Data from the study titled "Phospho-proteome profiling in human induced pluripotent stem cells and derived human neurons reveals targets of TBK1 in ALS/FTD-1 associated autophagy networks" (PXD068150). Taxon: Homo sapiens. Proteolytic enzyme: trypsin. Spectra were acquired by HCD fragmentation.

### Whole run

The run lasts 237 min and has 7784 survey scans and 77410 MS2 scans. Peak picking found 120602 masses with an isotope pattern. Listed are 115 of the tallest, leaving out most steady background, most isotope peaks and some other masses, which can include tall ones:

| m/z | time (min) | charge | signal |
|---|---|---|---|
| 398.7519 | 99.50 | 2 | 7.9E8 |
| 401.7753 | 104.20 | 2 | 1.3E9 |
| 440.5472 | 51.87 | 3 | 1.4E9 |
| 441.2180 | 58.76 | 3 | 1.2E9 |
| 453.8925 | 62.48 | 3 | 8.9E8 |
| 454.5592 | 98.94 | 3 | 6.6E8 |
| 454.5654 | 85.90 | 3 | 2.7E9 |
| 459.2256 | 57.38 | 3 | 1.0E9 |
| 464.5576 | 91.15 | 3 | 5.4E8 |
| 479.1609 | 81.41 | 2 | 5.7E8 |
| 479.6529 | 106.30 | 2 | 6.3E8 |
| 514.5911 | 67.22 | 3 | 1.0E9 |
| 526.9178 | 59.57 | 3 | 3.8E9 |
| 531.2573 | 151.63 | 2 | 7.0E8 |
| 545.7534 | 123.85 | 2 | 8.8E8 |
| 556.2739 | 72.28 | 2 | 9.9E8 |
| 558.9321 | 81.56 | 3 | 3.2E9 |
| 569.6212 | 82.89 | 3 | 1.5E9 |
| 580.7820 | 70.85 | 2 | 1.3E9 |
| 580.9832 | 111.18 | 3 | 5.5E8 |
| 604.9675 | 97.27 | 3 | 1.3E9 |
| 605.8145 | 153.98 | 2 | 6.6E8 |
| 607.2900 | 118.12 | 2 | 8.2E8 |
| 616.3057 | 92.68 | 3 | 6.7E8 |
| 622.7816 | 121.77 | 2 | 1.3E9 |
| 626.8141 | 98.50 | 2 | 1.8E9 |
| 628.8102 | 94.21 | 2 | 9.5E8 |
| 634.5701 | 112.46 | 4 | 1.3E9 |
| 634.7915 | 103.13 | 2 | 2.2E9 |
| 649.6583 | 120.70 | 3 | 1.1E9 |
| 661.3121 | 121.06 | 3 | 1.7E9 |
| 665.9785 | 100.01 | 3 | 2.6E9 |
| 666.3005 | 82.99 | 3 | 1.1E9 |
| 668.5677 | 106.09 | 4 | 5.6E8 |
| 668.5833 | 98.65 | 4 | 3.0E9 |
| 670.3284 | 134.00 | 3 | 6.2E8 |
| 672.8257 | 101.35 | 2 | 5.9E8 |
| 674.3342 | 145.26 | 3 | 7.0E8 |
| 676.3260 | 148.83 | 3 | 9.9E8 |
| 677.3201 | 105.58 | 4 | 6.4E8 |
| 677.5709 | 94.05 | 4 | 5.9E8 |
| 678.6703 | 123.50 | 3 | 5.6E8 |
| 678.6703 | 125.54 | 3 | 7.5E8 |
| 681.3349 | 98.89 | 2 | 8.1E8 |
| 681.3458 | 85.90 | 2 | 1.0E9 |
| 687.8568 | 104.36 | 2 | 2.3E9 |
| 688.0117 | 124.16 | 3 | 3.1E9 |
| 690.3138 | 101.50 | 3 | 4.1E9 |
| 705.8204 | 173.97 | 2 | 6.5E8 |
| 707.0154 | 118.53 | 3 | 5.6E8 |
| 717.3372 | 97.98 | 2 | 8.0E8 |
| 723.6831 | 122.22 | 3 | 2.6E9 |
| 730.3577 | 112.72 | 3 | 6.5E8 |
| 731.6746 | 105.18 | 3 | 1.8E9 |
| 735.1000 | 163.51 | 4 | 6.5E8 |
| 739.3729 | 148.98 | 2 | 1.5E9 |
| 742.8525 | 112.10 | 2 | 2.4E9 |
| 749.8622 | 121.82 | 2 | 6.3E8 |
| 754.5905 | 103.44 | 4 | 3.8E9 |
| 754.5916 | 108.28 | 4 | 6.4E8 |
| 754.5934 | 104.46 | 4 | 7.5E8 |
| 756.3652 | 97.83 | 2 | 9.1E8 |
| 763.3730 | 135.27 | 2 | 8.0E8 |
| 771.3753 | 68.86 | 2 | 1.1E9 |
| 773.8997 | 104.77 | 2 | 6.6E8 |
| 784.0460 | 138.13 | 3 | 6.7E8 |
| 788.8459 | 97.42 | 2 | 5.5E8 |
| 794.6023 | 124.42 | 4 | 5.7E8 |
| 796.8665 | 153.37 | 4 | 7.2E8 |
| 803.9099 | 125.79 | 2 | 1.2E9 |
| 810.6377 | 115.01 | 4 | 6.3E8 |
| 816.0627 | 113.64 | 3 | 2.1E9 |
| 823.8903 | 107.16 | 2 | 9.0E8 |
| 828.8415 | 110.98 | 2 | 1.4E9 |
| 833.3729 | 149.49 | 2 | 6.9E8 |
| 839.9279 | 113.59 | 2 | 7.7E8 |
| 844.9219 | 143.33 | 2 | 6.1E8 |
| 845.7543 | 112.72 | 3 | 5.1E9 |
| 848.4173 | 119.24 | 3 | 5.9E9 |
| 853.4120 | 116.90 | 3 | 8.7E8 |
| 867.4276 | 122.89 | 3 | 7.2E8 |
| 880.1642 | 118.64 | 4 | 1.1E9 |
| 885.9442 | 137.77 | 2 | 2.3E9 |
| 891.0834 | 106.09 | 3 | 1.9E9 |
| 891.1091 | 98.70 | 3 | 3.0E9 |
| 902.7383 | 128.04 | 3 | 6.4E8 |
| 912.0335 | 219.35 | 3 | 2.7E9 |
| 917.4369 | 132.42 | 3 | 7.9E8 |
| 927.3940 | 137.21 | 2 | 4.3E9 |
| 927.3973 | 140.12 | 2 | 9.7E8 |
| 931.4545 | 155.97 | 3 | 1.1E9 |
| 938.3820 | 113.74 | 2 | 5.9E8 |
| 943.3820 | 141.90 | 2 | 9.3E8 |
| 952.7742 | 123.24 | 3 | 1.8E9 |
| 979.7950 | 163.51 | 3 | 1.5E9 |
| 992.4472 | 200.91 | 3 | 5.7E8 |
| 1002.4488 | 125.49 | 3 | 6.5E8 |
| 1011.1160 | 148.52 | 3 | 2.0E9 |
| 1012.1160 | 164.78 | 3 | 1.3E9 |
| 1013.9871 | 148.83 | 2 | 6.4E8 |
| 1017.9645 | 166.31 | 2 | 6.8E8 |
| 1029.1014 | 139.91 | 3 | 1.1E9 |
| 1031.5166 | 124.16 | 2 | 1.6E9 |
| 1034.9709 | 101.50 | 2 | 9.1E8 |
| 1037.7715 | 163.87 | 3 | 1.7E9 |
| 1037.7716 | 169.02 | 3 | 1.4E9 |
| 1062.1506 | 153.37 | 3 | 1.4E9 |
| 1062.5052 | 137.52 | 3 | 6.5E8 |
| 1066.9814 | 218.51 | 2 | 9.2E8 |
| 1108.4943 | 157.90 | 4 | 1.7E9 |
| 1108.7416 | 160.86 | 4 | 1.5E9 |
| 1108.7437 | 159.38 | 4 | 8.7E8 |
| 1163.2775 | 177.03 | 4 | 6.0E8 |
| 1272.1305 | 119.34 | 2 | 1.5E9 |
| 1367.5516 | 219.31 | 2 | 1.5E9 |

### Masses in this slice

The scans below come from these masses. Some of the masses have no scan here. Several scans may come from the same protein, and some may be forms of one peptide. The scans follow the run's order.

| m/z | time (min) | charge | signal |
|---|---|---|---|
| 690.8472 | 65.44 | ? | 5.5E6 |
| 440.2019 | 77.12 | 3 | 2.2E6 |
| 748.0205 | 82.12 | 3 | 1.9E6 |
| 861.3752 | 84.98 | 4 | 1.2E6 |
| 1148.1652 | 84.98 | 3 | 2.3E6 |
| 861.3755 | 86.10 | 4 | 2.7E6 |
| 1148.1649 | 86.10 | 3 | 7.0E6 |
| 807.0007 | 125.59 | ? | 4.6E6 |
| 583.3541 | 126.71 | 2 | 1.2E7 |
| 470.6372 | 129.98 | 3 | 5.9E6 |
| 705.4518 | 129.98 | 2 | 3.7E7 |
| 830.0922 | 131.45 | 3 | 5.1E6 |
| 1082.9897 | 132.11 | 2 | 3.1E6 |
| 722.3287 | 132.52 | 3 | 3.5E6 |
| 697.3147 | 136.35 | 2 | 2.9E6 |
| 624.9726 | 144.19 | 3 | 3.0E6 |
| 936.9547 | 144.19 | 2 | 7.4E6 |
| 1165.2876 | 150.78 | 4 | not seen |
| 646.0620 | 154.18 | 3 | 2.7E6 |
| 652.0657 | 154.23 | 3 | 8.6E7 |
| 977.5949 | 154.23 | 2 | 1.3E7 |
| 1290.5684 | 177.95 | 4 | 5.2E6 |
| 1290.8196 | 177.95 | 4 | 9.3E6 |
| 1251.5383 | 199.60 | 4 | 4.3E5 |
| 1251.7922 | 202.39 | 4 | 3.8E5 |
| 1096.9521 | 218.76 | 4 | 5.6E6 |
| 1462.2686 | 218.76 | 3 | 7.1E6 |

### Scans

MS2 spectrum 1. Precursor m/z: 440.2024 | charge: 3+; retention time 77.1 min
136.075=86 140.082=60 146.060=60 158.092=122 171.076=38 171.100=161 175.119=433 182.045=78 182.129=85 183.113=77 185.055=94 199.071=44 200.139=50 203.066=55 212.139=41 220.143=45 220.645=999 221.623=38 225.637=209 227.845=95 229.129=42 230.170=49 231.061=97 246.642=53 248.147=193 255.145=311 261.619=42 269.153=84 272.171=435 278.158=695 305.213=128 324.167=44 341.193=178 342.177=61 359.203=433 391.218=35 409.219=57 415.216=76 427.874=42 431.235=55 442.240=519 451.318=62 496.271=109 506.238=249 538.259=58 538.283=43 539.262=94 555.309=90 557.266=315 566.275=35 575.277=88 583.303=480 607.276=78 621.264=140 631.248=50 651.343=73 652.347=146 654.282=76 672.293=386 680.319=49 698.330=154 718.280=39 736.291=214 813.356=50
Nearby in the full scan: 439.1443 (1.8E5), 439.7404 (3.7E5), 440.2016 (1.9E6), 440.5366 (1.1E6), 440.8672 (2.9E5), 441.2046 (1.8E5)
Fragment ions:
175.12  y1
272.17  y2
359.20  y3
506.24  y4
621.26  y5
736.29  y6
583.30  b2
698.33  b3
813.36  b4
158.09  y1-NH3
255.15  y2-NH3
341.19  y3-H2O
342.18  y3-NH3
171.10  y3-H2O^2
442.24  y4-CH4SO
557.27  y5-CH4SO
672.29  y6-CH4SO
718.28  y6-H2O
680.32  b3-H2O
555.31  a2
136.08  Y immonium
305.21  intact tag
Putative peptide: [TMTpro]-DYDDM[Oxidation]SPR (confidence 99%)
Source protein: Heterogeneous nuclear ribonucleoprotein K (HNRNPK, P61978)

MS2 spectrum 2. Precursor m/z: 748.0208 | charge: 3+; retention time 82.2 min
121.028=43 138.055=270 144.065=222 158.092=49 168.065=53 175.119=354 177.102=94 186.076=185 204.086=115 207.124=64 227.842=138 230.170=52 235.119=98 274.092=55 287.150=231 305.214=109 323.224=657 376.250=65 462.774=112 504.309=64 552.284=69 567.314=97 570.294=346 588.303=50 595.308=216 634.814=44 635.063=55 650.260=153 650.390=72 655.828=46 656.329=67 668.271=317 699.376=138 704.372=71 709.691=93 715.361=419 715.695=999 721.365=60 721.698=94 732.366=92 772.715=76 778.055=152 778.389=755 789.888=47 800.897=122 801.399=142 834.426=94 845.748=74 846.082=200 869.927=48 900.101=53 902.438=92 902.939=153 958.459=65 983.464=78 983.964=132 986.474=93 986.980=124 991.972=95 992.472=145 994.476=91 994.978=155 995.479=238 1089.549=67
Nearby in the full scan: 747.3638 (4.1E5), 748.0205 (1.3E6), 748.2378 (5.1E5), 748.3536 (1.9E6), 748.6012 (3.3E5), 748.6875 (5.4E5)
Fragment ions:
175.12  y1
462.77  y5^2
376.25  b1
504.31  b2
834.43  b5
158.09  y1-NH3
655.83  y9-H3PO4^2
715.36  precursor-H3PO4^3
305.21  intact tag
656.33  y9-H3PO4^2 iso1
715.70  precursor-H3PO4^3 iso1
Putative peptide: [TMTpro]-AQTNDS[Phospho]DSDTESK[TMTpro]R (confidence 60%) or [TMTpro]-AQTNDSDS[Phospho]DTESK[TMTpro]R (confidence 25%)
These differ only in where the modification sits.
Source protein: Chromodomain-helicase-DNA-binding protein 2 (CHD2, O14647)

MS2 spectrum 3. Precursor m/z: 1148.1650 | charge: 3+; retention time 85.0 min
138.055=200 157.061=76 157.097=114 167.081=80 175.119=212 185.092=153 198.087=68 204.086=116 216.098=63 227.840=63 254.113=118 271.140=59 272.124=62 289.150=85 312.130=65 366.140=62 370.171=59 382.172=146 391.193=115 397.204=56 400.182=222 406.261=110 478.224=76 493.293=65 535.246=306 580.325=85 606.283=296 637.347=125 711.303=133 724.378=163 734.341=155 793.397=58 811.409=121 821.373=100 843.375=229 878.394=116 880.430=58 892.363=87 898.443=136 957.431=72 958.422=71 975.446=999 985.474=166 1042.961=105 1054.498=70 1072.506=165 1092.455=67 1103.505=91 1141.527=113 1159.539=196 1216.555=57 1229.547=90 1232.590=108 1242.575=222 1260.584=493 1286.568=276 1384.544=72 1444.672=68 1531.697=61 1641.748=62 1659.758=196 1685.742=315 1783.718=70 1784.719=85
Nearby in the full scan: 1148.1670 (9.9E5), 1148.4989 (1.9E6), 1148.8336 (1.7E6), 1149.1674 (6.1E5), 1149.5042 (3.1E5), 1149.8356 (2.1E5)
Fragment ions:
175.12  y1
391.19  y3
478.22  y4
535.25  y5
606.28  y6
734.34  y7
821.37  y8
878.39  y9
975.45  y10
1103.51  y11
1384.54  y14
1783.72  y18
892.36  y18^2
406.26  b1
493.29  b2
580.33  b3
637.35  b4
724.38  b5
811.41  b6
898.44  b7
985.47  b8
1072.51  b9
1159.54  b10
1260.58  b11
1444.67  b13
1531.70  b14
1659.76  b15
957.43  y10-H2O
958.42  y10-NH3
1229.55  y13-H3PO4
1286.57  y14-H3PO4
1685.74  y18-H3PO4
843.38  y18-H3PO4^2
1042.96  y22-H3PO4^2
793.40  b6-H2O
880.43  b7-H2O
1054.50  b9-H2O
1141.53  b10-H2O
1242.58  b11-H2O
1641.75  b15-H2O
1232.59  a11
157.10  int. PS-CO
167.08  int. PS-H2O
185.09  int. PS
198.09  int. SQ-H2O
216.10  int. SQ
254.11  int. PSS-H2O
272.12  int. PSS
370.17  int. QPGS
400.18  int. PSSQ
1784.72  y18 iso1
Putative peptide: [TMTpro]-TSSGSSSSSSTPSSQPSSQGGS[Phospho]QPGSQAGSSER (confidence 99%)
Source protein: TRAF2 and NCK-interacting protein kinase (TNIK, Q9UKE5)

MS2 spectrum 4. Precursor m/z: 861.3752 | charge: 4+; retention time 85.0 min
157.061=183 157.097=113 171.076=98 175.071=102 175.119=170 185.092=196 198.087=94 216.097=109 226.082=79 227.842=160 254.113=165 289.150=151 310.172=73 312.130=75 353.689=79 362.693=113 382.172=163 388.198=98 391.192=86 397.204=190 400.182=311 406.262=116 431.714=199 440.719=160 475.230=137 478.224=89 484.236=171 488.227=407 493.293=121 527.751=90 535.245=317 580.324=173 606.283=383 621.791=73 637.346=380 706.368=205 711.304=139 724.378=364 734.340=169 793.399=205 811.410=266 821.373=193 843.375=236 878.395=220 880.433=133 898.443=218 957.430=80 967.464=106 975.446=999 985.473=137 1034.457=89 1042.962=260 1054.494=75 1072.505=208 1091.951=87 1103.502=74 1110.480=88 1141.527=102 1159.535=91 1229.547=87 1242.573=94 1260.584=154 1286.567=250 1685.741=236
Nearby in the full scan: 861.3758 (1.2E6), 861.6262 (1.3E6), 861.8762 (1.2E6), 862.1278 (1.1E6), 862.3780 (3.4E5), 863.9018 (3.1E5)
Same neutral mass as scan 3, in a different charge state and at about the same time. Recurring here: that scan's y4, y5, y6, y7, y8, y9, y10 and y11.
Fragment ions:
175.12  y1
391.19  y3
478.22  y4
535.25  y5
606.28  y6
734.34  y7
821.37  y8
878.40  y9
975.45  y10
488.23  y10^2
1103.50  y11
1091.95  y22^2
406.26  b1
493.29  b2
580.32  b3
637.35  b4
724.38  b5
811.41  b6
898.44  b7
985.47  b8
1072.51  b9
1159.54  b10
1260.58  b11
957.43  y10-H2O
1229.55  y13-H3PO4
1286.57  y14-H3PO4
1685.74  y18-H3PO4
843.38  y18-H3PO4^2
1042.96  y22-H3PO4^2
706.37  b5-H2O
793.40  b6-H2O
880.43  b7-H2O
967.46  b8-H2O
1054.49  b9-H2O
1141.53  b10-H2O
1242.57  b11-H2O
157.06  int. SS-H2O
157.10  int. PS-CO
175.07  int. SS
185.09  int. PS
198.09  int. SQ-H2O
216.10  int. SQ
400.18  int. PSSQ
Putative peptide: [TMTpro]-TSSGSSSSSSTPSSQPSSQGGS[Phospho]QPGSQAGSSER (confidence 95%)
Source protein: TRAF2 and NCK-interacting protein kinase (TNIK, Q9UKE5)

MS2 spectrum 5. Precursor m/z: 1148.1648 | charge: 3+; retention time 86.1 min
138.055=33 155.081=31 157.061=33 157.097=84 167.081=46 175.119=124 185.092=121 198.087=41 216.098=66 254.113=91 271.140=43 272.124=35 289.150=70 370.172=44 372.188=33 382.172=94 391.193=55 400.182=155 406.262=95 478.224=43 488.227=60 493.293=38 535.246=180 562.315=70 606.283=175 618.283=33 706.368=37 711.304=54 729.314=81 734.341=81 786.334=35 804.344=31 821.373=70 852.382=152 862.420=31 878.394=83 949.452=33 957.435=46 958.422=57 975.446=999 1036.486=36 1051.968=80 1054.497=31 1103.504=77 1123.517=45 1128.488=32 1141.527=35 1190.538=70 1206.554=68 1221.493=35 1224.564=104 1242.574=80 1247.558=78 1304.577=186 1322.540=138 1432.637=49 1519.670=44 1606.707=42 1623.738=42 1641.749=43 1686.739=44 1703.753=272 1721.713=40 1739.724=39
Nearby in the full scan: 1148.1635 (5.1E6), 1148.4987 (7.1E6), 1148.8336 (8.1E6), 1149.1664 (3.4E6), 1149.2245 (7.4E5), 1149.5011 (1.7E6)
The same precursor as scan 3. A modification may sit on another residue here, which would move the fragments between the two sites. Recurring here: scan 3's y4, y5, y6, y7, y8, y9, y10 and y11.
Fragment ions:
175.12  y1
391.19  y3
478.22  y4
535.25  y5
606.28  y6
734.34  y7
821.37  y8
878.39  y9
975.45  y10
488.23  y10^2
1103.50  y11
1190.54  y12
1247.56  y13
1304.58  y14
1432.64  y15
1519.67  y16
1606.71  y17
1703.75  y18
852.38  y18^2
1051.97  y22^2
406.26  b1
493.29  b2
804.34  b5
1739.72  b15
957.44  y10-H2O
958.42  y10-NH3
1686.74  y18-NH3
562.32  b3-H3PO4
706.37  b5-H3PO4
786.33  b5-H2O
1054.50  b9-H3PO4
1141.53  b10-H3PO4
1221.49  b10-H2O
1242.57  b11-H3PO4
1322.54  b11-H2O
1641.75  b15-H3PO4
1721.71  b15-H2O
155.08  int. PG
157.10  int. PS-CO
167.08  int. PS-H2O
185.09  int. PS
198.09  int. SQ-H2O
216.10  int. SQ
254.11  int. PSS-H2O
272.12  int. PSS
370.17  int. GSQP
400.18  int. PSSQ
Putative peptide: [TMTpro]-TSS[Phospho]GSSSSSSTPSSQPSSQGGSQPGSQAGSSER (confidence 80%) or [TMTpro]-TSSGS[Phospho]SSSSSTPSSQPSSQGGSQPGSQAGSSER (confidence 5%)
These differ only in where the modification sits.
Source protein: TRAF2 and NCK-interacting protein kinase (TNIK, Q9UKE5)

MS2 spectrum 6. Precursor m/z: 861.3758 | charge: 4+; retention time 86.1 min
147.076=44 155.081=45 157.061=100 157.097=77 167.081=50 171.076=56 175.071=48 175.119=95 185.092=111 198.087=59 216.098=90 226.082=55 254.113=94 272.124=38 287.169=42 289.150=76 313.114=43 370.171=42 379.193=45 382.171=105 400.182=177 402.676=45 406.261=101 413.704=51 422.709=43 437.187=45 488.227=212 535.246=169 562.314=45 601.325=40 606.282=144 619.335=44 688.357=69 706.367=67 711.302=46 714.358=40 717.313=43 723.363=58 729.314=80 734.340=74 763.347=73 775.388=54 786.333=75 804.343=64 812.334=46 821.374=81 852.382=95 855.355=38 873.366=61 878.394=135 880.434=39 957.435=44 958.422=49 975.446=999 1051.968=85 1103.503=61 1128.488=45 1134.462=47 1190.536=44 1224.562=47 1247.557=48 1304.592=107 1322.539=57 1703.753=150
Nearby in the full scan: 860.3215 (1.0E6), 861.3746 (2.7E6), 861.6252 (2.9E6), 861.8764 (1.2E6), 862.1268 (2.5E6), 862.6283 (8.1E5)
Same neutral mass as scan 3, in a different charge state. A modification may sit on another residue here, which would move the fragments between the two sites. Recurring here: that scan's y1, y5, y6, y7, y8, y9, y10 and y11.
Fragment ions:
175.12  y1
535.25  y5
606.28  y6
734.34  y7
821.37  y8
878.39  y9
975.45  y10
488.23  y10^2
1103.50  y11
1190.54  y12
1247.56  y13
1703.75  y18
852.38  y18^2
1051.97  y22^2
406.26  b1
717.31  b4
804.34  b5
402.68  y8-NH3^2
957.44  y10-H2O
958.42  y10-NH3
562.31  b3-H3PO4
619.34  b4-H3PO4
706.37  b5-H3PO4
786.33  b5-H2O
873.37  b6-H2O
880.43  b7-H3PO4
1134.46  b9-H2O
1322.54  b11-H2O
147.08  int. SS-CO
155.08  int. PG
157.06  int. SS-H2O
157.10  int. PS-CO
167.08  int. PS-H2O
175.07  int. SS
185.09  int. PS
198.09  int. SQ-H2O
216.10  int. SQ
254.11  int. PSS-H2O
272.12  int. PSS
370.17  int. GSQP
400.18  int. PSSQ
Putative peptide: [TMTpro]-TS[Phospho]SGSSSSSSTPSSQPSSQGGSQPGSQAGSSER (confidence 55%) or [TMTpro]-TSS[Phospho]GSSSSSSTPSSQPSSQGGSQPGSQAGSSER (confidence 40%)
These differ only in where the modification sits.
Source protein: TRAF2 and NCK-interacting protein kinase (TNIK, Q9UKE5)

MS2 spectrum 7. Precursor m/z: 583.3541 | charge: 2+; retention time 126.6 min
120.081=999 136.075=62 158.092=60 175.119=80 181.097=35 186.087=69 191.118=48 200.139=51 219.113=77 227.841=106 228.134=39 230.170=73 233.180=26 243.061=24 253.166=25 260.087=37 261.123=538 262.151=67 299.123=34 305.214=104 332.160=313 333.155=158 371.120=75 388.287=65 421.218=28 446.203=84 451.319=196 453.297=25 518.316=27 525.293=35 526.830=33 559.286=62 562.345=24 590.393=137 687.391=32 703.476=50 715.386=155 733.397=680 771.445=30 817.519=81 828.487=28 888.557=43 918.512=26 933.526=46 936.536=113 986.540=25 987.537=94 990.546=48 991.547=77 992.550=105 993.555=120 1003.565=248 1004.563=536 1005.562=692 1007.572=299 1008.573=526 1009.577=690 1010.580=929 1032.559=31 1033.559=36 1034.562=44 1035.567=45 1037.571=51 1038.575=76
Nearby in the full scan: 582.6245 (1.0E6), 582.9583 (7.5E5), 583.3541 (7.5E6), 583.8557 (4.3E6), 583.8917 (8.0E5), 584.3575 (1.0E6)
Fragment ions:
451.32  y1
453.30  y5^2
526.83  y6^2
261.12  b2
332.16  b3
446.20  b4
559.29  b5
715.39  b6
590.39  y2-NH3
703.48  y3-NH3
817.52  y4-NH3
888.56  y5-NH3
518.32  y6-NH3^2
687.39  a6
333.16  int. FAN
120.08  F immonium
305.21  intact tag
Putative peptide: [Acetyl]-AFANLRK[TMTpro] (confidence 99%)
Source protein: D-3-phosphoglycerate dehydrogenase (PHGDH, O43175)

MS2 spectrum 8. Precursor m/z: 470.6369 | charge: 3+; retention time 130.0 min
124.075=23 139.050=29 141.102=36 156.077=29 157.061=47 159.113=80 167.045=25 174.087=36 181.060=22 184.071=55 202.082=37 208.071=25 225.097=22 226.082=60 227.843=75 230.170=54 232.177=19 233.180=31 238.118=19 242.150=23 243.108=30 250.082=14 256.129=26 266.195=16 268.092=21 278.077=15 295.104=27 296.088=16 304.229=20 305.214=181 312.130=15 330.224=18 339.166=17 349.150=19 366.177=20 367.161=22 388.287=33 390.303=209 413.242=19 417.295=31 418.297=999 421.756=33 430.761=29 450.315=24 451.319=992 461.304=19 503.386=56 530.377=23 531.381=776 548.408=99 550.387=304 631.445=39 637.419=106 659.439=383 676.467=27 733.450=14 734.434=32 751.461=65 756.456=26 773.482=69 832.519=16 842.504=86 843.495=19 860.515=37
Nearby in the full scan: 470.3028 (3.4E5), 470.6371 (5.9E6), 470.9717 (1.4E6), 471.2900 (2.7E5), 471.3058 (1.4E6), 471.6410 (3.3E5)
Fragment ions:
451.32  y1
550.39  y2
637.42  y3
751.46  y4
418.30  b1
531.38  b2
659.44  b3
773.48  b4
860.52  b5
733.45  y4-H2O
734.43  y4-NH3
756.46  b4-NH3
842.50  b5-H2O
843.50  b5-NH3
390.30  a1
503.39  a2
631.45  a3
832.52  a5
174.09  int. NS-CO
184.07  int. NS-H2O
202.08  int. NS
242.15  int. LQ
243.11  int. QN
305.21  intact tag
Putative peptide: [TMTpro]-LLQNSVK[TMTpro] (confidence 99%)
Source protein: Heterogeneous nuclear ribonucleoprotein K (HNRNPK, P61978)

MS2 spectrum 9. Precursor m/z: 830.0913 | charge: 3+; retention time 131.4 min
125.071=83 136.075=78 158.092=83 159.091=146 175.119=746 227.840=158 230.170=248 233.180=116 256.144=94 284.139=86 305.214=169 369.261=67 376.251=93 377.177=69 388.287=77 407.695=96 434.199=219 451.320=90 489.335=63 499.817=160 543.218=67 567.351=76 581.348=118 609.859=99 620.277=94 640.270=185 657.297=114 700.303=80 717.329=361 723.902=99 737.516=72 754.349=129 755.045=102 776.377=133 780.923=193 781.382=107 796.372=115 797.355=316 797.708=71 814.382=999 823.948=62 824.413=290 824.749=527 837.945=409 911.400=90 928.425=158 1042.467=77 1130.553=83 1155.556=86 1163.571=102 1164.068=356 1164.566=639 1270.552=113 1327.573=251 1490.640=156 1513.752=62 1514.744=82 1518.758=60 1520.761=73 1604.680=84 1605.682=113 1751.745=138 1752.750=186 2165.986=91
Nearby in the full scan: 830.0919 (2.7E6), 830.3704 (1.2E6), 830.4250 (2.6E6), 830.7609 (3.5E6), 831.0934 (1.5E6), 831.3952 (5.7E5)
Fragment ions:
175.12  y1
377.18  y3
434.20  y4
620.28  y5
717.33  y6
814.38  y7
407.70  y7^2
928.43  y8
1042.47  y9
1270.55  y12
1327.57  y13
1490.64  y14
1604.68  y15
1751.75  y16
737.52  b1
369.26  b1^2
499.82  b3^2
581.35  b4^2
609.86  b5^2
723.90  b8^2
780.92  b9^2
837.95  b10^2
158.09  y1-NH3
700.30  y6-NH3
796.37  y7-H2O
797.36  y7-NH3
911.40  y8-NH3
824.41  precursor-NH3^3
256.14  int. PW-CO
284.14  int. PW
543.22  int. PWGSD
640.27  int. PPWGSD
136.08  Y immonium
159.09  W immonium
305.21  intact tag
824.75  precursor-NH3^3 iso1
1605.68  y15 iso1
1752.75  y16 iso1
Putative peptide: [TMTpro]-K[TMTpro]FNYGGGNNNPPWGSDR (confidence 99%)
Source protein: Chromodomain-helicase-DNA-binding protein 2 (CHD2, O14647)

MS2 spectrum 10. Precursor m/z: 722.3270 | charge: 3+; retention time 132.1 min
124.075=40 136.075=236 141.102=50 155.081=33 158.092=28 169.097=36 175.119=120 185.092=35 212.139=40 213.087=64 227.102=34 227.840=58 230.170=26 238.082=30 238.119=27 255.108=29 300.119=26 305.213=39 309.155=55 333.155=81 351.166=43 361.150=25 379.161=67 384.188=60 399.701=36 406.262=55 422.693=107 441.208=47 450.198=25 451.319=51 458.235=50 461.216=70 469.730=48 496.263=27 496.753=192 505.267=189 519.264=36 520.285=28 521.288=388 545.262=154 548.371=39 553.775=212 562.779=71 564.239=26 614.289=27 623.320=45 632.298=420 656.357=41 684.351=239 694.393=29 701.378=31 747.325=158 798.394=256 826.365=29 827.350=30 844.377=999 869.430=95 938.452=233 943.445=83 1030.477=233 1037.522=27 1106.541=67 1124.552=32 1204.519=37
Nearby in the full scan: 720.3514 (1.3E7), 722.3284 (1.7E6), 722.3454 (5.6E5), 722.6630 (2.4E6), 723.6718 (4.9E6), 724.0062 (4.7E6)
Fragment ions:
175.12  y1
458.24  y4
545.26  y5
632.30  y6
747.33  y7
844.38  y8
422.69  y8^2
943.45  y9
1030.48  y10
406.26  b1
521.29  b2
684.35  b3
798.39  b4
869.43  b5
158.09  y1-NH3
384.19  y3-NH3
441.21  y4-NH3
614.29  y6-H2O
826.37  y8-H2O
827.35  y8-NH3
938.45  b6-H3PO4
1037.52  b7-H3PO4
1124.55  b8-H3PO4
1204.52  b8-H2O
656.36  a3
155.08  int. GP
185.09  int. PD-CO
213.09  int. PD
227.10  int. PE
300.12  int. PDS
136.08  Y immonium
305.21  intact tag
Putative peptide: [TMTpro]-TDYNAS[Phospho]VSVPDSSGPER (confidence 99%)
Source protein: Heterogeneous nuclear ribonucleoprotein K (HNRNPK, P61978)

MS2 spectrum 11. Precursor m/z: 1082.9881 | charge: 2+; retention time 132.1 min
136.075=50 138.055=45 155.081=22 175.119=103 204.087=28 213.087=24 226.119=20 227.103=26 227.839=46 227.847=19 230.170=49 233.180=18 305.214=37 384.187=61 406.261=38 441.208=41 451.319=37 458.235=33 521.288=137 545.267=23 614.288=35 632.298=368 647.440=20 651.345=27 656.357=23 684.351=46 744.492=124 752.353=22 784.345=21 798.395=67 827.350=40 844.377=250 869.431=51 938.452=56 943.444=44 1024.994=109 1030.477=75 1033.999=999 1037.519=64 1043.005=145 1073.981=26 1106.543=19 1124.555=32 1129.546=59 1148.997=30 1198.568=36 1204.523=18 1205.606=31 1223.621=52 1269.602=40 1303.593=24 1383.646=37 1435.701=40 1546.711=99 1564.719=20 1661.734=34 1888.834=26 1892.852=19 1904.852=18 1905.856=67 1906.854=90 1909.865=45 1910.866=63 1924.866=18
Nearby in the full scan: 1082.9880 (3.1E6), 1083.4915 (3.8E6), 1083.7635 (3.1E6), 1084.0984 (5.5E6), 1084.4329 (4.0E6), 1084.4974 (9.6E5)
The same neutral mass as scan 10, in a different charge state and at about the same time. Recurring here: scan 10's b5, y1, y4, y5, y6, y8, y9 and y10.
Fragment ions:
175.12  y1
458.24  y4
545.27  y5
632.30  y6
844.38  y8
943.44  y9
1030.48  y10
1129.55  y11
406.26  b1
521.29  b2
684.35  b3
798.40  b4
869.43  b5
384.19  y3-NH3
441.21  y4-NH3
614.29  y6-H2O
827.35  y8-NH3
1198.57  y12-H3PO4
1269.60  y13-H3PO4
1383.65  y14-H3PO4
1546.71  y15-H3PO4
1661.73  y16-H3PO4
938.45  b6-H3PO4
1037.52  b7-H3PO4
1124.56  b8-H3PO4
1204.52  b8-H2O
1223.62  b9-H3PO4
1303.59  b9-H2O
1435.70  b11-H3PO4
656.36  a3
1034.00  precursor-H3PO4^2
1073.98  precursor-H2O^2
155.08  int. GP
213.09  int. PD
227.10  int. PE
136.08  Y immonium
305.21  intact tag
Putative peptide: [TMTpro]-TDYNAS[Phospho]VSVPDSSGPER (confidence 99%)
Source protein: Heterogeneous nuclear ribonucleoprotein K (HNRNPK, P61978)

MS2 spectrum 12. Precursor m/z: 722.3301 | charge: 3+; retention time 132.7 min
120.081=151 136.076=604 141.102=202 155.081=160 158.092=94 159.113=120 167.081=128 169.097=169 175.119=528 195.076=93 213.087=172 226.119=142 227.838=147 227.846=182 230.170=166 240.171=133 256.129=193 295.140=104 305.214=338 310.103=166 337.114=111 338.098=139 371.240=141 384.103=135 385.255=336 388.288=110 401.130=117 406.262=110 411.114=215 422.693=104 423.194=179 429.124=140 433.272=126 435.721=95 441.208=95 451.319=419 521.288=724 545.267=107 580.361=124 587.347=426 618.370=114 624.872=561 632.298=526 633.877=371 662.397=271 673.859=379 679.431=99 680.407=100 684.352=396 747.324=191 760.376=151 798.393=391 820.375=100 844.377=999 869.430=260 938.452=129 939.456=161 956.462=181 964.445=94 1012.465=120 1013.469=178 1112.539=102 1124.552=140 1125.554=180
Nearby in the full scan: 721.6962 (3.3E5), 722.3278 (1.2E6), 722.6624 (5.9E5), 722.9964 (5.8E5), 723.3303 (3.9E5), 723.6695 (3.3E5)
Same neutral mass as scan 11, at another charge. A modification may sit on another residue here, which would move the fragments between the two sites. The peaks in common include scan 11's b2, b3, b4, b5, y1, y5, y6 and y8.
Fragment ions:
175.12  y1
545.27  y5
632.30  y6
747.32  y7
844.38  y8
422.69  y8^2
406.26  b1
521.29  b2
684.35  b3
798.39  b4
869.43  b5
956.46  b6
158.09  y1-NH3
441.21  y4-NH3
1012.47  y10-H3PO4
938.45  b6-H2O
1124.55  b8-H3PO4
155.08  int. GP
213.09  int. PD
136.08  Y immonium
305.21  intact tag
1125.55  b8-H3PO4 iso1
Putative peptide: [TMTpro]-TDYNASVS[Phospho]VPDSSGPER (confidence 98%)
Source protein: Heterogeneous nuclear ribonucleoprotein K (HNRNPK, P61978)

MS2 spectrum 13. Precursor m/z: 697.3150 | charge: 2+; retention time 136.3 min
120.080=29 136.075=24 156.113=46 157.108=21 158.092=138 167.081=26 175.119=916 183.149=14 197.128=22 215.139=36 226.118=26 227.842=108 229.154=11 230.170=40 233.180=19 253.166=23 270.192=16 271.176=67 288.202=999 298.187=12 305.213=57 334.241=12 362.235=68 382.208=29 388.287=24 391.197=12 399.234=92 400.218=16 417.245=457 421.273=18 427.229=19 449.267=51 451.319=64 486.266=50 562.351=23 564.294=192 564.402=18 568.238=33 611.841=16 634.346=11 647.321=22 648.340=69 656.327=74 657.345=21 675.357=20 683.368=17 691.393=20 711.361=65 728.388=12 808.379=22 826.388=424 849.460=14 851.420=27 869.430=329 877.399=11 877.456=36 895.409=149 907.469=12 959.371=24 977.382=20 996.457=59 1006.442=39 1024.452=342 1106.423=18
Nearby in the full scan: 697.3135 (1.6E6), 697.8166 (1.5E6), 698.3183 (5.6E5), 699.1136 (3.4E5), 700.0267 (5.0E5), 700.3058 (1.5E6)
Fragment ions:
175.12  y1
288.20  y2
417.25  y3
568.24  y4
362.24  b1
449.27  b2
564.29  b3
711.36  b4
826.39  b5
977.38  b6
1106.42  b7
157.11  y1-H2O
158.09  y1-NH3
270.19  y2-H2O
271.18  y2-NH3
399.23  y3-H2O
400.22  y3-NH3
808.38  b5-H2O
959.37  b6-H2O
334.24  a1
421.27  a2
683.37  a4
120.08  F immonium
305.21  intact tag
Putative peptide: [TMTpro]-GSDFDC[Trioxidation]ELR (confidence 90%)
Source protein: Heterogeneous nuclear ribonucleoprotein K (HNRNPK, P61978)

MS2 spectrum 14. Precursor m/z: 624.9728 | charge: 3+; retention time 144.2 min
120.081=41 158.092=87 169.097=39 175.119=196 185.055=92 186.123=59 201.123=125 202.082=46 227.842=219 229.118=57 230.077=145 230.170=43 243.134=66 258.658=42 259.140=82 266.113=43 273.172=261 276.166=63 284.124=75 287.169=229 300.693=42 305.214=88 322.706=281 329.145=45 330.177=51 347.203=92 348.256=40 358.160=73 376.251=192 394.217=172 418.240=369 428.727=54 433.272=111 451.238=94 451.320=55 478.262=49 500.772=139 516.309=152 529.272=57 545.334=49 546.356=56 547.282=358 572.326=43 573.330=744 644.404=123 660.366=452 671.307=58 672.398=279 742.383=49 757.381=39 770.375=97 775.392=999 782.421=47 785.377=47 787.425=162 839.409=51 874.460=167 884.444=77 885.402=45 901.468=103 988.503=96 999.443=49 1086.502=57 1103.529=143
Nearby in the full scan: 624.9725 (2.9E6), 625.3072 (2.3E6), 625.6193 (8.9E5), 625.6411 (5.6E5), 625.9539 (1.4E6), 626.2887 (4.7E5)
Fragment ions:
175.12  y1
276.17  y2
347.20  y3
418.24  y4
547.28  y5
660.37  y6
775.39  y7
874.46  y8
988.50  y9
1103.53  y10
376.25  b1
433.27  b2
671.31  b4
770.38  b5
885.40  b6
999.44  b7
158.09  y1-NH3
259.14  y2-NH3
330.18  y3-NH3
529.27  y5-H2O
757.38  y7-H2O
428.73  y8-H2O^2
1086.50  y10-NH3
516.31  b3-H3PO4
573.33  b4-H3PO4
672.40  b5-H3PO4
787.43  b6-H3PO4
901.47  b7-H3PO4
348.26  a1
742.38  a5
201.12  int. DL-CO
202.08  int. DN-CO
229.12  int. DL
230.08  int. DN
243.13  int. LE
329.15  int. VDN
358.16  int. DLE
305.21  intact tag
Putative peptide: [TMTpro]-AGT[Phospho]GVDNVDLEAATR (confidence 99%)
Source protein: D-3-phosphoglycerate dehydrogenase (PHGDH, O43175)

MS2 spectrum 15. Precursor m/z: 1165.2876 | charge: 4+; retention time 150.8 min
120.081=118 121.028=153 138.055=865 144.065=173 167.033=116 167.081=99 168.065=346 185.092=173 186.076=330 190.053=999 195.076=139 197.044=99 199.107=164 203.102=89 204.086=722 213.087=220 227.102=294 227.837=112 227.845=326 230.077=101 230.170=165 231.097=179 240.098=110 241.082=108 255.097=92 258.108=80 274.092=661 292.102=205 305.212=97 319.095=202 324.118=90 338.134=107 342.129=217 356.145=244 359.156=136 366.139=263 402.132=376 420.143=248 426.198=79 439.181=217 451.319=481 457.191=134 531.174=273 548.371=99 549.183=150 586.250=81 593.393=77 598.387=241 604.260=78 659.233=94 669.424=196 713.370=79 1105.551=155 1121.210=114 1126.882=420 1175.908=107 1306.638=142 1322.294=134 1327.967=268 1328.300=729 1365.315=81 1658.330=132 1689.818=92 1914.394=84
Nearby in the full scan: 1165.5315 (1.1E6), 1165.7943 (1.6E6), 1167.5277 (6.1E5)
Fragment ions:
451.32  y1
598.39  y2
669.42  y3
1689.82  y24^2
1126.88  y24^3
1175.91  y25^3
1327.97  y29^3
190.05  b1
319.10  b2
420.14  b3
549.18  b4
255.10  b2-CH4SO
356.15  b3-CH4SO
402.13  b3-H2O
531.17  b4-H2O
659.23  b5-H2O
359.16  int. TEQ
457.19  int. PEET
604.26  int. PEETF
120.08  F immonium
305.21  intact tag
1328.30  y29^3 iso1
Putative peptide: [Acetyl]-M[Oxidation]ETEQPEETFPNTETNGEFGK[TMTpro]RPAEDM[Oxidation]EEEQAFK[TMTpro] (confidence 90%)
Source protein: Heterogeneous nuclear ribonucleoprotein K (HNRNPK, P61978)

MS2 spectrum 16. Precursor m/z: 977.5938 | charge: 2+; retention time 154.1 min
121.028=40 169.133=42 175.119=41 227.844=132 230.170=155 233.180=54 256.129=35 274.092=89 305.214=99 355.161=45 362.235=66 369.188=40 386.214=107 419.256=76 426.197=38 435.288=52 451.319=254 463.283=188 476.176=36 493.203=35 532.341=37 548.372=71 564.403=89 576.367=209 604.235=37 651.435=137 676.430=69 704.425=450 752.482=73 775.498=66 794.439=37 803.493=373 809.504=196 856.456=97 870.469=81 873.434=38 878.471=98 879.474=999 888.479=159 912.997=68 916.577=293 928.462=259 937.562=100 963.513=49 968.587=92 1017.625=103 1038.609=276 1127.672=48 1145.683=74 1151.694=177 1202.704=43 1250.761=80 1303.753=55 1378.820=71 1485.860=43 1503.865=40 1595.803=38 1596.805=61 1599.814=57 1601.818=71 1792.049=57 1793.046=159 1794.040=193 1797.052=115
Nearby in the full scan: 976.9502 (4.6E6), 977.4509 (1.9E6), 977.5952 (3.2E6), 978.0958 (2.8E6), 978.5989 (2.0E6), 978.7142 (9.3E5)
Fragment ions:
451.32  y1
564.40  y2
651.44  y3
752.48  y4
809.50  y5
937.56  y6
1038.61  y7
1151.69  y8
1250.76  y9
1378.82  y10
362.24  b1
463.28  b2
576.37  b3
704.43  b4
803.49  b5
916.58  b6
1017.63  b7
1145.68  b8
1202.70  b9
1303.75  b10
1503.87  b12
1127.67  b8-H2O
1485.86  b12-H2O
435.29  a2
548.37  a3
676.43  a4
775.50  a5
968.59  precursor-H2O^2
305.21  intact tag
Putative peptide: [TMTpro]-GTIQVITQGTSLK[TMTpro] (confidence 99%)
Source protein: D-3-phosphoglycerate dehydrogenase (PHGDH, O43175)

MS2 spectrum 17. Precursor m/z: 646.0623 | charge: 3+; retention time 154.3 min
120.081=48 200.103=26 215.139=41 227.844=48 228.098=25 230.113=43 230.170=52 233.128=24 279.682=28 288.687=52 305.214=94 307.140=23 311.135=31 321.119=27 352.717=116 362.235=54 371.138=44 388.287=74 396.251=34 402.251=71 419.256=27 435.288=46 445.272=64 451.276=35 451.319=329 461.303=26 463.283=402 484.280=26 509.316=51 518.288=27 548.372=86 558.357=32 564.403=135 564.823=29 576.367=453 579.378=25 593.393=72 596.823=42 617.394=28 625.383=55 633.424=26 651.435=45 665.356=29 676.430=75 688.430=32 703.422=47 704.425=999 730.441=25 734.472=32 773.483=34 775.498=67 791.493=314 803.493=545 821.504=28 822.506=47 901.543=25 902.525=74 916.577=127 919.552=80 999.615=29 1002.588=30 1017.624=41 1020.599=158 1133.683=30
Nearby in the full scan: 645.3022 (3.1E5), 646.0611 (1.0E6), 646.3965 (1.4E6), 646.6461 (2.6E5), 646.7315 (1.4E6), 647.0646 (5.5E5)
Against scan 16, the neutral mass is about 18.01 Da lighter. Shared peaks include that scan's b3, b4, b5, b6, b7, y1, y2 and y3. Moved by the same mass: that scan's y4 to 734.47, y5 to 791.49, y6 to 919.55, y7 to 1020.60, y8 to 1133.68.
Fragment ions:
451.32  y1
564.40  y2
651.44  y3
734.47  y4
791.49  y5
396.25  y5^2
919.55  y6
1020.60  y7
1133.68  y8
362.24  b1
463.28  b2
576.37  b3
704.43  b4
803.49  b5
916.58  b6
1017.62  b7
633.42  y3-H2O
773.48  y5-H2O
901.54  y6-H2O
902.53  y6-NH3
451.28  y6-H2O^2
1002.59  y7-H2O
445.27  b2-H2O
558.36  b3-H2O
999.62  b7-H2O
435.29  a2
548.37  a3
676.43  a4
775.50  a5
215.14  int. TI
228.10  int. GT[Dehydrated]S
230.11  int. TQ
305.21  intact tag
Putative peptide: [TMTpro]-GTIQVITQGT[Dehydrated]SLK[TMTpro] (confidence 75%) or [TMTpro]-GTIQVITQGTS[Dehydrated]LK[TMTpro] (confidence 10%)
These differ only in where the modification sits.
Source protein: D-3-phosphoglycerate dehydrogenase (PHGDH, O43175)

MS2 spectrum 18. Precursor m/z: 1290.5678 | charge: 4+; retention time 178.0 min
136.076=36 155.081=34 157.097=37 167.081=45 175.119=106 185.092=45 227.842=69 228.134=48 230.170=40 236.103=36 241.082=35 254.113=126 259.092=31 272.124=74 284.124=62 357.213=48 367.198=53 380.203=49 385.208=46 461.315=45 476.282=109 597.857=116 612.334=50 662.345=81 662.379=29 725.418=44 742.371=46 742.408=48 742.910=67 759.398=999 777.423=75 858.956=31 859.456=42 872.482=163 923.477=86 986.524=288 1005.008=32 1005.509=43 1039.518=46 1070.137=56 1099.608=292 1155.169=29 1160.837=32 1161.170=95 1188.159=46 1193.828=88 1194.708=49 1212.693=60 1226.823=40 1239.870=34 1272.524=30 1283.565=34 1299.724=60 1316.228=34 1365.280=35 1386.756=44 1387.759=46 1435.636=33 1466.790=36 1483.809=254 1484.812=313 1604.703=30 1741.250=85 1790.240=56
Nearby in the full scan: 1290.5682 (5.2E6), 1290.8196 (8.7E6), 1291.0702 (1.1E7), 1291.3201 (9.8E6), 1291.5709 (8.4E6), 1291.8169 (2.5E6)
Fragment ions:
175.12  y1
476.28  y4
662.35  y6
759.40  y7
380.20  y7^2
872.48  y8
986.52  y9
1099.61  y10
1212.69  y11
1299.72  y12
1386.76  y13
1483.81  y14
742.41  y14^2
461.32  b1
1194.71  b5
597.86  b5^2
662.38  b6^2
777.42  b8^2
858.96  b9^2
923.48  b10^2
1005.01  b11^2
742.37  y7-NH3
1466.79  y14-NH3
1039.52  b12-H3PO4^2
155.08  int. PG
157.10  int. PS-CO
167.08  int. PS-H2O
185.09  int. PS
228.13  int. LN
241.08  int. EE-H2O
254.11  int. PSS-H2O
259.09  int. EE
272.12  int. PSS
284.12  int. GEP
385.21  int. PSSI
612.33  int. PSSILN
136.08  Y immonium
742.91  y14^2 iso1
859.46  b9^2 iso1
1005.51  b11^2 iso1
1387.76  y13 iso1
1484.81  y14 iso1
Putative peptide: [TMTpro]-RGEK[TMTpro]DETEYEYS[Phospho]GSEEEEEENDS[Phospho]GEPSSILNLPGESTLR (confidence 50%) or [TMTpro]-RGEK[TMTpro]DETEYEYS[Phospho]GS[Phospho]EEEEEENDSGEPSSILNLPGESTLR (confidence 35%) or [TMTpro]-RGEK[TMTpro]DETEYEYSGS[Phospho]EEEEEENDS[Phospho]GEPSSILNLPGESTLR (confidence 10%)
These differ only in where the modification sits.
Source protein: TRAF2 and NCK-interacting protein kinase (TNIK, Q9UKE5)

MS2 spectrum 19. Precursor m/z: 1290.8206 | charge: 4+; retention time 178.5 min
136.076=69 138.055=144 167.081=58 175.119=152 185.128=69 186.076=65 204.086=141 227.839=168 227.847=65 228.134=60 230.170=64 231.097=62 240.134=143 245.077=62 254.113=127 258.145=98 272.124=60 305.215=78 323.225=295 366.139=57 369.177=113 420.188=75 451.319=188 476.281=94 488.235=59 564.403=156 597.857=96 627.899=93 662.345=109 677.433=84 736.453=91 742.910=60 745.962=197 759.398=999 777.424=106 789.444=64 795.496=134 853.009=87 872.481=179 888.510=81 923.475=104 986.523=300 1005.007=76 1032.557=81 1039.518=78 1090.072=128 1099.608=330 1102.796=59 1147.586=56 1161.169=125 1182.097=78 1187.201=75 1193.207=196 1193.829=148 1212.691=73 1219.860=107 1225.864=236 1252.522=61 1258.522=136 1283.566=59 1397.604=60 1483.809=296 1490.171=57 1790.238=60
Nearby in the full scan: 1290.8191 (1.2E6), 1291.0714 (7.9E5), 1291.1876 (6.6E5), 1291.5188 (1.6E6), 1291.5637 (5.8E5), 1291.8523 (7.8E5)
Fragment ions:
175.12  y1
476.28  y4
662.35  y6
759.40  y7
872.48  y8
986.52  y9
1099.61  y10
1212.69  y11
1483.81  y14
597.86  b5^2
777.42  b8^2
923.48  b10^2
1005.01  b11^2
1039.52  b12-H3PO4^2
254.11  int. PSS-H2O
272.12  int. PSS
136.08  Y immonium
305.22  intact tag
Putative peptide: [TMTpro]-RGEK[TMTpro]DETEYEYS[Phospho]GSEEEEEENDS[Phospho]GEPSSILNLPGESTLR at M+1 (confidence 40%) or [TMTpro]-RGEK[TMTpro]DETEYEYS[Phospho]GS[Phospho]EEEEEENDSGEPSSILNLPGESTLR at M+1 (confidence 30%) or [TMTpro]-RGEK[TMTpro]DETEYEYSGS[Phospho]EEEEEENDS[Phospho]GEPSSILNLPGESTLR at M+1 (confidence 10%)
These differ only in where the modification sits.
Source protein: TRAF2 and NCK-interacting protein kinase (TNIK, Q9UKE5), if the peptide is right

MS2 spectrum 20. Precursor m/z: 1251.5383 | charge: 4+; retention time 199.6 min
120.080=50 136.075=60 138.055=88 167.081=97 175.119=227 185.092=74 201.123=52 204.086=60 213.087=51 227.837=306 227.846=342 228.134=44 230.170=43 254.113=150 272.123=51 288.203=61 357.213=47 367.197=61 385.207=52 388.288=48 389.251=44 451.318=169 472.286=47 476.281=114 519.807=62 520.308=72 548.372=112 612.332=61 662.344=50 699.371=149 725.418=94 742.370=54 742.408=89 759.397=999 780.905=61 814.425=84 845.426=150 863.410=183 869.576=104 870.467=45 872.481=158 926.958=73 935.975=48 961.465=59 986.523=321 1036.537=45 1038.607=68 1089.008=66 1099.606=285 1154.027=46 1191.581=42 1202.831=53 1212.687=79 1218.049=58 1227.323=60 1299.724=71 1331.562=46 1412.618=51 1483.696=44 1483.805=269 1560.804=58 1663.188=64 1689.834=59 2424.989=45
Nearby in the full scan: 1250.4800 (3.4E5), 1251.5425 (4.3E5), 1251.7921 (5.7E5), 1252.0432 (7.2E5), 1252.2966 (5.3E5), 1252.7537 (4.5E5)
Fragment ions:
175.12  y1
288.20  y2
389.25  y3
476.28  y4
662.34  y6
759.40  y7
872.48  y8
986.52  y9
1099.61  y10
1212.69  y11
1299.72  y12
1483.81  y14
742.41  y14^2
1038.61  b4
519.81  b4^2
699.37  b7^2
1560.80  b8
780.91  b8^2
1689.83  b9
845.43  b9^2
926.96  b10^2
742.37  y7-NH3
961.47  b11-H3PO4^2
1331.56  b17-H3PO4^2
167.08  int. PS-H2O
185.09  int. PS
201.12  int. SI
228.13  int. LN
254.11  int. PSS-H2O
272.12  int. PSS
385.21  int. PSSI
612.33  int. PSSILN
136.08  Y immonium
520.31  b4^2 iso1
Putative peptide: [TMTpro]-GEK[TMTpro]DETEYEYS[Phospho]GS[Phospho]EEEEEENDSGEPSSILNLPGESTLR (confidence 75%) or [TMTpro]-GEK[TMTpro]DETEYEYS[Phospho]GSEEEEEENDS[Phospho]GEPSSILNLPGESTLR (confidence 15%)
These differ only in where the modification sits.
Source protein: TRAF2 and NCK-interacting protein kinase (TNIK, Q9UKE5)

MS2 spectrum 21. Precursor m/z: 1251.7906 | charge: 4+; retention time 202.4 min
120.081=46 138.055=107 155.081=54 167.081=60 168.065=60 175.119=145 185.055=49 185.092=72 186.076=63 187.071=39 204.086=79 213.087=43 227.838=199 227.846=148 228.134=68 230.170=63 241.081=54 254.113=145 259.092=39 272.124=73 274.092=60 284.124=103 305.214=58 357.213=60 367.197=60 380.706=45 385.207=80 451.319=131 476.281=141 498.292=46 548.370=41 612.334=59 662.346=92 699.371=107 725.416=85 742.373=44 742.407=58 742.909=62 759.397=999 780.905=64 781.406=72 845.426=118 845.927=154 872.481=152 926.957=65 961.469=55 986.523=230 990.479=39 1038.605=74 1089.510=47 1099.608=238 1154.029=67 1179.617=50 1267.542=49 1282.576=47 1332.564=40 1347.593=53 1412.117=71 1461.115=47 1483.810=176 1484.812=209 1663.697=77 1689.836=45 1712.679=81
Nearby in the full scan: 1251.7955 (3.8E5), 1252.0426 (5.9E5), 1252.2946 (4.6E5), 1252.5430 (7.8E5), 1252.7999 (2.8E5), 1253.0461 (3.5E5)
Fragment ions:
175.12  y1
476.28  y4
662.35  y6
759.40  y7
872.48  y8
986.52  y9
1099.61  y10
1483.81  y14
742.41  y14^2
1038.61  b4
699.37  b7^2
780.91  b8^2
1689.84  b9
845.43  b9^2
926.96  b10^2
742.37  y7-NH3
961.47  b11-H3PO4^2
1267.54  b16-NH3^2
155.08  int. PG
167.08  int. PS-H2O
185.09  int. PS
187.07  int. GE
228.13  int. LN
241.08  int. EE-H2O
254.11  int. PSS-H2O
259.09  int. EE
272.12  int. PSS
284.12  int. GEP
385.21  int. PSSI
498.29  int. PSSIL
612.33  int. PSSILN
305.21  intact tag
742.91  y14^2 iso1
781.41  b8^2 iso1
845.93  b9^2 iso1
1484.81  y14 iso1
Putative peptide: [TMTpro]-GEK[TMTpro]DETEYEYS[Phospho]GSEEEEEEN[Deamidated]DS[Phospho]GEPSSILNLPGESTLR (confidence 30%) or [TMTpro]-GEK[TMTpro]DETEYEYS[Phospho]GSEEEEEENDS[Phospho]GEPSSILNLPGESTLR at M+1 (confidence 25%) or [TMTpro]-GEK[TMTpro]DETEYEYS[Phospho]GS[Phospho]EEEEEENDSGEPSSILNLPGESTLR at M+1 (confidence 25%) or [TMTpro]-GEK[TMTpro]DETEYEYSGS[Phospho]EEEEEENDS[Phospho]GEPSSILNLPGESTLR at M+1 (confidence 5%)
Source protein: TRAF2 and NCK-interacting protein kinase (TNIK, Q9UKE5)

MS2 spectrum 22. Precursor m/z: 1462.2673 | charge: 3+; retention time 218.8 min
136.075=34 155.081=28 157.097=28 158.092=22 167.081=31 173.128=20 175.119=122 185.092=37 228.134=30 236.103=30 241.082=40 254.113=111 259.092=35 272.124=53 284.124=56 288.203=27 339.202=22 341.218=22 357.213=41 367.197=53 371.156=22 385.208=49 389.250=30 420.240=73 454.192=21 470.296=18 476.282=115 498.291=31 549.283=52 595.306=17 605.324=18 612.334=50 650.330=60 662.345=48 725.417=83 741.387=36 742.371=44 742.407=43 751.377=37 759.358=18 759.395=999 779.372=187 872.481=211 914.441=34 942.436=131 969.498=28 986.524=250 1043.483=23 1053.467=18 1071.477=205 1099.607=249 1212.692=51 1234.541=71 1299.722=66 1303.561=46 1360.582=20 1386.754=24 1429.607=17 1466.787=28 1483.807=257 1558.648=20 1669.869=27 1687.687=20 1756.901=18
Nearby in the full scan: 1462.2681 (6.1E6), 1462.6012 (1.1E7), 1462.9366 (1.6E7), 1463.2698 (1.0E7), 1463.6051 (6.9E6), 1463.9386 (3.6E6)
Fragment ions:
175.12  y1
288.20  y2
389.25  y3
476.28  y4
605.32  y5
662.35  y6
759.40  y7
872.48  y8
986.52  y9
1099.61  y10
1212.69  y11
1299.72  y12
1386.75  y13
1483.81  y14
742.41  y14^2
1669.87  y16
1756.90  y17
420.24  b1
549.28  b2
650.33  b3
779.37  b4
942.44  b5
1071.48  b6
1234.54  b7
158.09  y1-NH3
741.39  y7-H2O
742.37  y7-NH3
969.50  y9-NH3
1466.79  y14-NH3
1053.47  b6-H2O
1303.56  b8-H3PO4
1360.58  b9-H3PO4
751.38  a4
914.44  a5
1043.48  a6
1429.61  precursor-H3PO4^3
155.08  int. PG
157.10  int. PS-CO
167.08  int. PS-H2O
185.09  int. PS
228.13  int. LN
241.08  int. EE-H2O
254.11  int. PSS-H2O
259.09  int. EE
272.12  int. PSS
284.12  int. GEP
341.22  int. ILN
371.16  int. SGEP
385.21  int. PSSI
498.29  int. PSSIL
612.33  int. PSSILN
136.08  Y immonium
Putative peptide: [TMTpro]-DETEYEYS[Phospho]GS[Phospho]EEEEEENDSGEPSSILNLPGESTLR (confidence 85%) or [TMTpro]-DETEYEYS[Phospho]GSEEEEEENDS[Phospho]GEPSSILNLPGESTLR (confidence 10%)
These differ only in where the modification sits.
Source protein: TRAF2 and NCK-interacting protein kinase (TNIK, Q9UKE5)

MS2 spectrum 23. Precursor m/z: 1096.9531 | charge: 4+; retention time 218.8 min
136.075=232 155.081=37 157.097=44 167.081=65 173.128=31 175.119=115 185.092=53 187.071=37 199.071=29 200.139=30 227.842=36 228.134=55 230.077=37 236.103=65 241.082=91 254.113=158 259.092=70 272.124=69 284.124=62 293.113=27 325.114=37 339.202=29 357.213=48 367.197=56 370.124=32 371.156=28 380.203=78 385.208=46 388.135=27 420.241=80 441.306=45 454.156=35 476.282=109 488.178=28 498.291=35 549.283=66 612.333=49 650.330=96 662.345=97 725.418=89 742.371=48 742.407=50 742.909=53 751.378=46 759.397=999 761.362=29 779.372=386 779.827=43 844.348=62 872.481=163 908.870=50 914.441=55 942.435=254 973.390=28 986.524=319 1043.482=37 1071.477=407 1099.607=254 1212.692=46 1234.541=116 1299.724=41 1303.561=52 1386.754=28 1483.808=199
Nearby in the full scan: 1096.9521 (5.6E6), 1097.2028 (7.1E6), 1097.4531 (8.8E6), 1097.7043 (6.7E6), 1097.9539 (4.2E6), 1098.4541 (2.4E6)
Fragment ions:
175.12  y1
476.28  y4
662.35  y6
759.40  y7
380.20  y7^2
872.48  y8
986.52  y9
1099.61  y10
1212.69  y11
1299.72  y12
1386.75  y13
1483.81  y14
742.41  y14^2
420.24  b1
549.28  b2
650.33  b3
779.37  b4
942.44  b5
1071.48  b6
1234.54  b7
742.37  y7-NH3
761.36  b4-H2O
1303.56  b8-H3PO4
751.38  a4
914.44  a5
1043.48  a6
155.08  int. PG
157.10  int. PS-CO
167.08  int. PS-H2O
185.09  int. PS
187.07  int. GE
200.14  int. LN-CO
228.13  int. LN
230.08  int. ND
241.08  int. EE-H2O
254.11  int. PSS-H2O
259.09  int. EE
272.12  int. PSS
284.12  int. GEP
293.11  int. EY
370.12  int. EEE-H2O
371.16  int. SGEP
385.21  int. PSSI
388.14  int. EEE
498.29  int. PSSIL
612.33  int. PSSILN
136.08  Y immonium
742.91  y14^2 iso1
Putative peptide: [TMTpro]-DETEYEYS[Phospho]GS[Phospho]EEEEEENDSGEPSSILNLPGESTLR (confidence 40%) or [TMTpro]-DETEYEYS[Phospho]GSEEEEEENDS[Phospho]GEPSSILNLPGESTLR (confidence 35%) or [TMTpro]-DETEYEYSGS[Phospho]EEEEEENDS[Phospho]GEPSSILNLPGESTLR (confidence 25%)
These differ only in where the modification sits.
Source protein: TRAF2 and NCK-interacting protein kinase (TNIK, Q9UKE5)

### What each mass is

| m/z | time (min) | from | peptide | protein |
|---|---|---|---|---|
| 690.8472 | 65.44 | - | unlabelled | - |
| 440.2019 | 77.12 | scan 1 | [TMTpro]-DYDDM[Oxidation]SPR | HNRNPK |
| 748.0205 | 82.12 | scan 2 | [TMTpro]-AQTNDS[Phospho]DSDTESK[TMTpro]R (site uncertain) | CHD2 |
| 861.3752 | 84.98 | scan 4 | [TMTpro]-TSSGSSSSSSTPSSQPSSQGGS[Phospho]QPGSQAGSSER | TNIK |
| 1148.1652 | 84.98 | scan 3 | [TMTpro]-TSSGSSSSSSTPSSQPSSQGGS[Phospho]QPGSQAGSSER | TNIK |
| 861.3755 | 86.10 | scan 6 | [TMTpro]-TS[Phospho]SGSSSSSSTPSSQPSSQGGSQPGSQAGSSER (site uncertain) | TNIK |
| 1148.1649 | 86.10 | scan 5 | [TMTpro]-TSS[Phospho]GSSSSSSTPSSQPSSQGGSQPGSQAGSSER (site uncertain) | TNIK |
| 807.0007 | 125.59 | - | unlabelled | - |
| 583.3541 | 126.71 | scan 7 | [Acetyl]-AFANLRK[TMTpro] | PHGDH |
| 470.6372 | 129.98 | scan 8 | [TMTpro]-LLQNSVK[TMTpro] | HNRNPK |
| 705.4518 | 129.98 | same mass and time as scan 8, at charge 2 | [TMTpro]-LLQNSVK[TMTpro] | HNRNPK |
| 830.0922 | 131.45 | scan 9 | [TMTpro]-K[TMTpro]FNYGGGNNNPPWGSDR | CHD2 |
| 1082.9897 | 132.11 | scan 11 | [TMTpro]-TDYNAS[Phospho]VSVPDSSGPER | HNRNPK |
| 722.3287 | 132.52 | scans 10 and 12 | [TMTpro]-TDYNAS[Phospho]VSVPDSSGPER | HNRNPK |
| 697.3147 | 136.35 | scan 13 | [TMTpro]-GSDFDC[Trioxidation]ELR | HNRNPK |
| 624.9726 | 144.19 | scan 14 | [TMTpro]-AGT[Phospho]GVDNVDLEAATR | PHGDH |
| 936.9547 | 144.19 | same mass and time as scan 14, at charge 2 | [TMTpro]-AGT[Phospho]GVDNVDLEAATR | PHGDH |
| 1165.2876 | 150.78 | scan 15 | [Acetyl]-M[Oxidation]ETEQPEETFPNTETNGEFGK[TMTpro]RPAEDM[Oxidation]EEEQAFK[TMTpro] | HNRNPK |
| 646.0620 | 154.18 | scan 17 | [TMTpro]-GTIQVITQGT[Dehydrated]SLK[TMTpro] (site uncertain) | PHGDH |
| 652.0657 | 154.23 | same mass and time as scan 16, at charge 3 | [TMTpro]-GTIQVITQGTSLK[TMTpro] | PHGDH |
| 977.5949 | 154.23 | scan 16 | [TMTpro]-GTIQVITQGTSLK[TMTpro] | PHGDH |
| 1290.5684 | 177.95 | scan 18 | [TMTpro]-RGEK[TMTpro]DETEYEYS[Phospho]GSEEEEEENDS[Phospho]GEPSSILNLPGESTLR (site uncertain) | TNIK |
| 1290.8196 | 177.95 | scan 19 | [TMTpro]-RGEK[TMTpro]DETEYEYS[Phospho]GSEEEEEENDS[Phospho]GEPSSILNLPGESTLR at M+1 (only a guess) | TNIK, if the peptide is right |
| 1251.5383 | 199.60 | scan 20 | [TMTpro]-GEK[TMTpro]DETEYEYS[Phospho]GS[Phospho]EEEEEENDSGEPSSILNLPGESTLR (site uncertain) | TNIK |
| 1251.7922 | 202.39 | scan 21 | [TMTpro]-GEK[TMTpro]DETEYEYS[Phospho]GSEEEEEEN[Deamidated]DS[Phospho]GEPSSILNLPGESTLR (modification uncertain) | TNIK |
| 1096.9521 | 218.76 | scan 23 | [TMTpro]-DETEYEYS[Phospho]GS[Phospho]EEEEEENDSGEPSSILNLPGESTLR (site uncertain) | TNIK |
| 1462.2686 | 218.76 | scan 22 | [TMTpro]-DETEYEYS[Phospho]GS[Phospho]EEEEEENDSGEPSSILNLPGESTLR (site uncertain) | TNIK |

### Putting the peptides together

- Scans 1, 8, 10, 11, 12, 13 and 15: 5 peptides of Heterogeneous nuclear ribonucleoprotein K (HNRNPK, P61978). These scans cover residues 1-34, 70-86, 140-148, 279-286 and 450-456 of its 463 residues.
- Scans 2 and 9: 2 peptides of Chromodomain-helicase-DNA-binding protein 2 (CHD2, O14647). These scans cover residues 1080-1093 and 1645-1661 of its 1828 residues.
- Scans 3, 4, 5, 6, 18, 20, 21, 22 and 23: 4 peptides of TRAF2 and NCK-interacting protein kinase (TNIK, Q9UKE5). These scans cover residues 313-351 and 725-757 of its 1360 residues. Scan 19 may belong here too.
- Scans 7, 14, 16 and 17: 3 peptides of D-3-phosphoglycerate dehydrogenase (PHGDH, O43175). These scans cover residues 2-8, 76-90 and 352-364 of its 533 residues.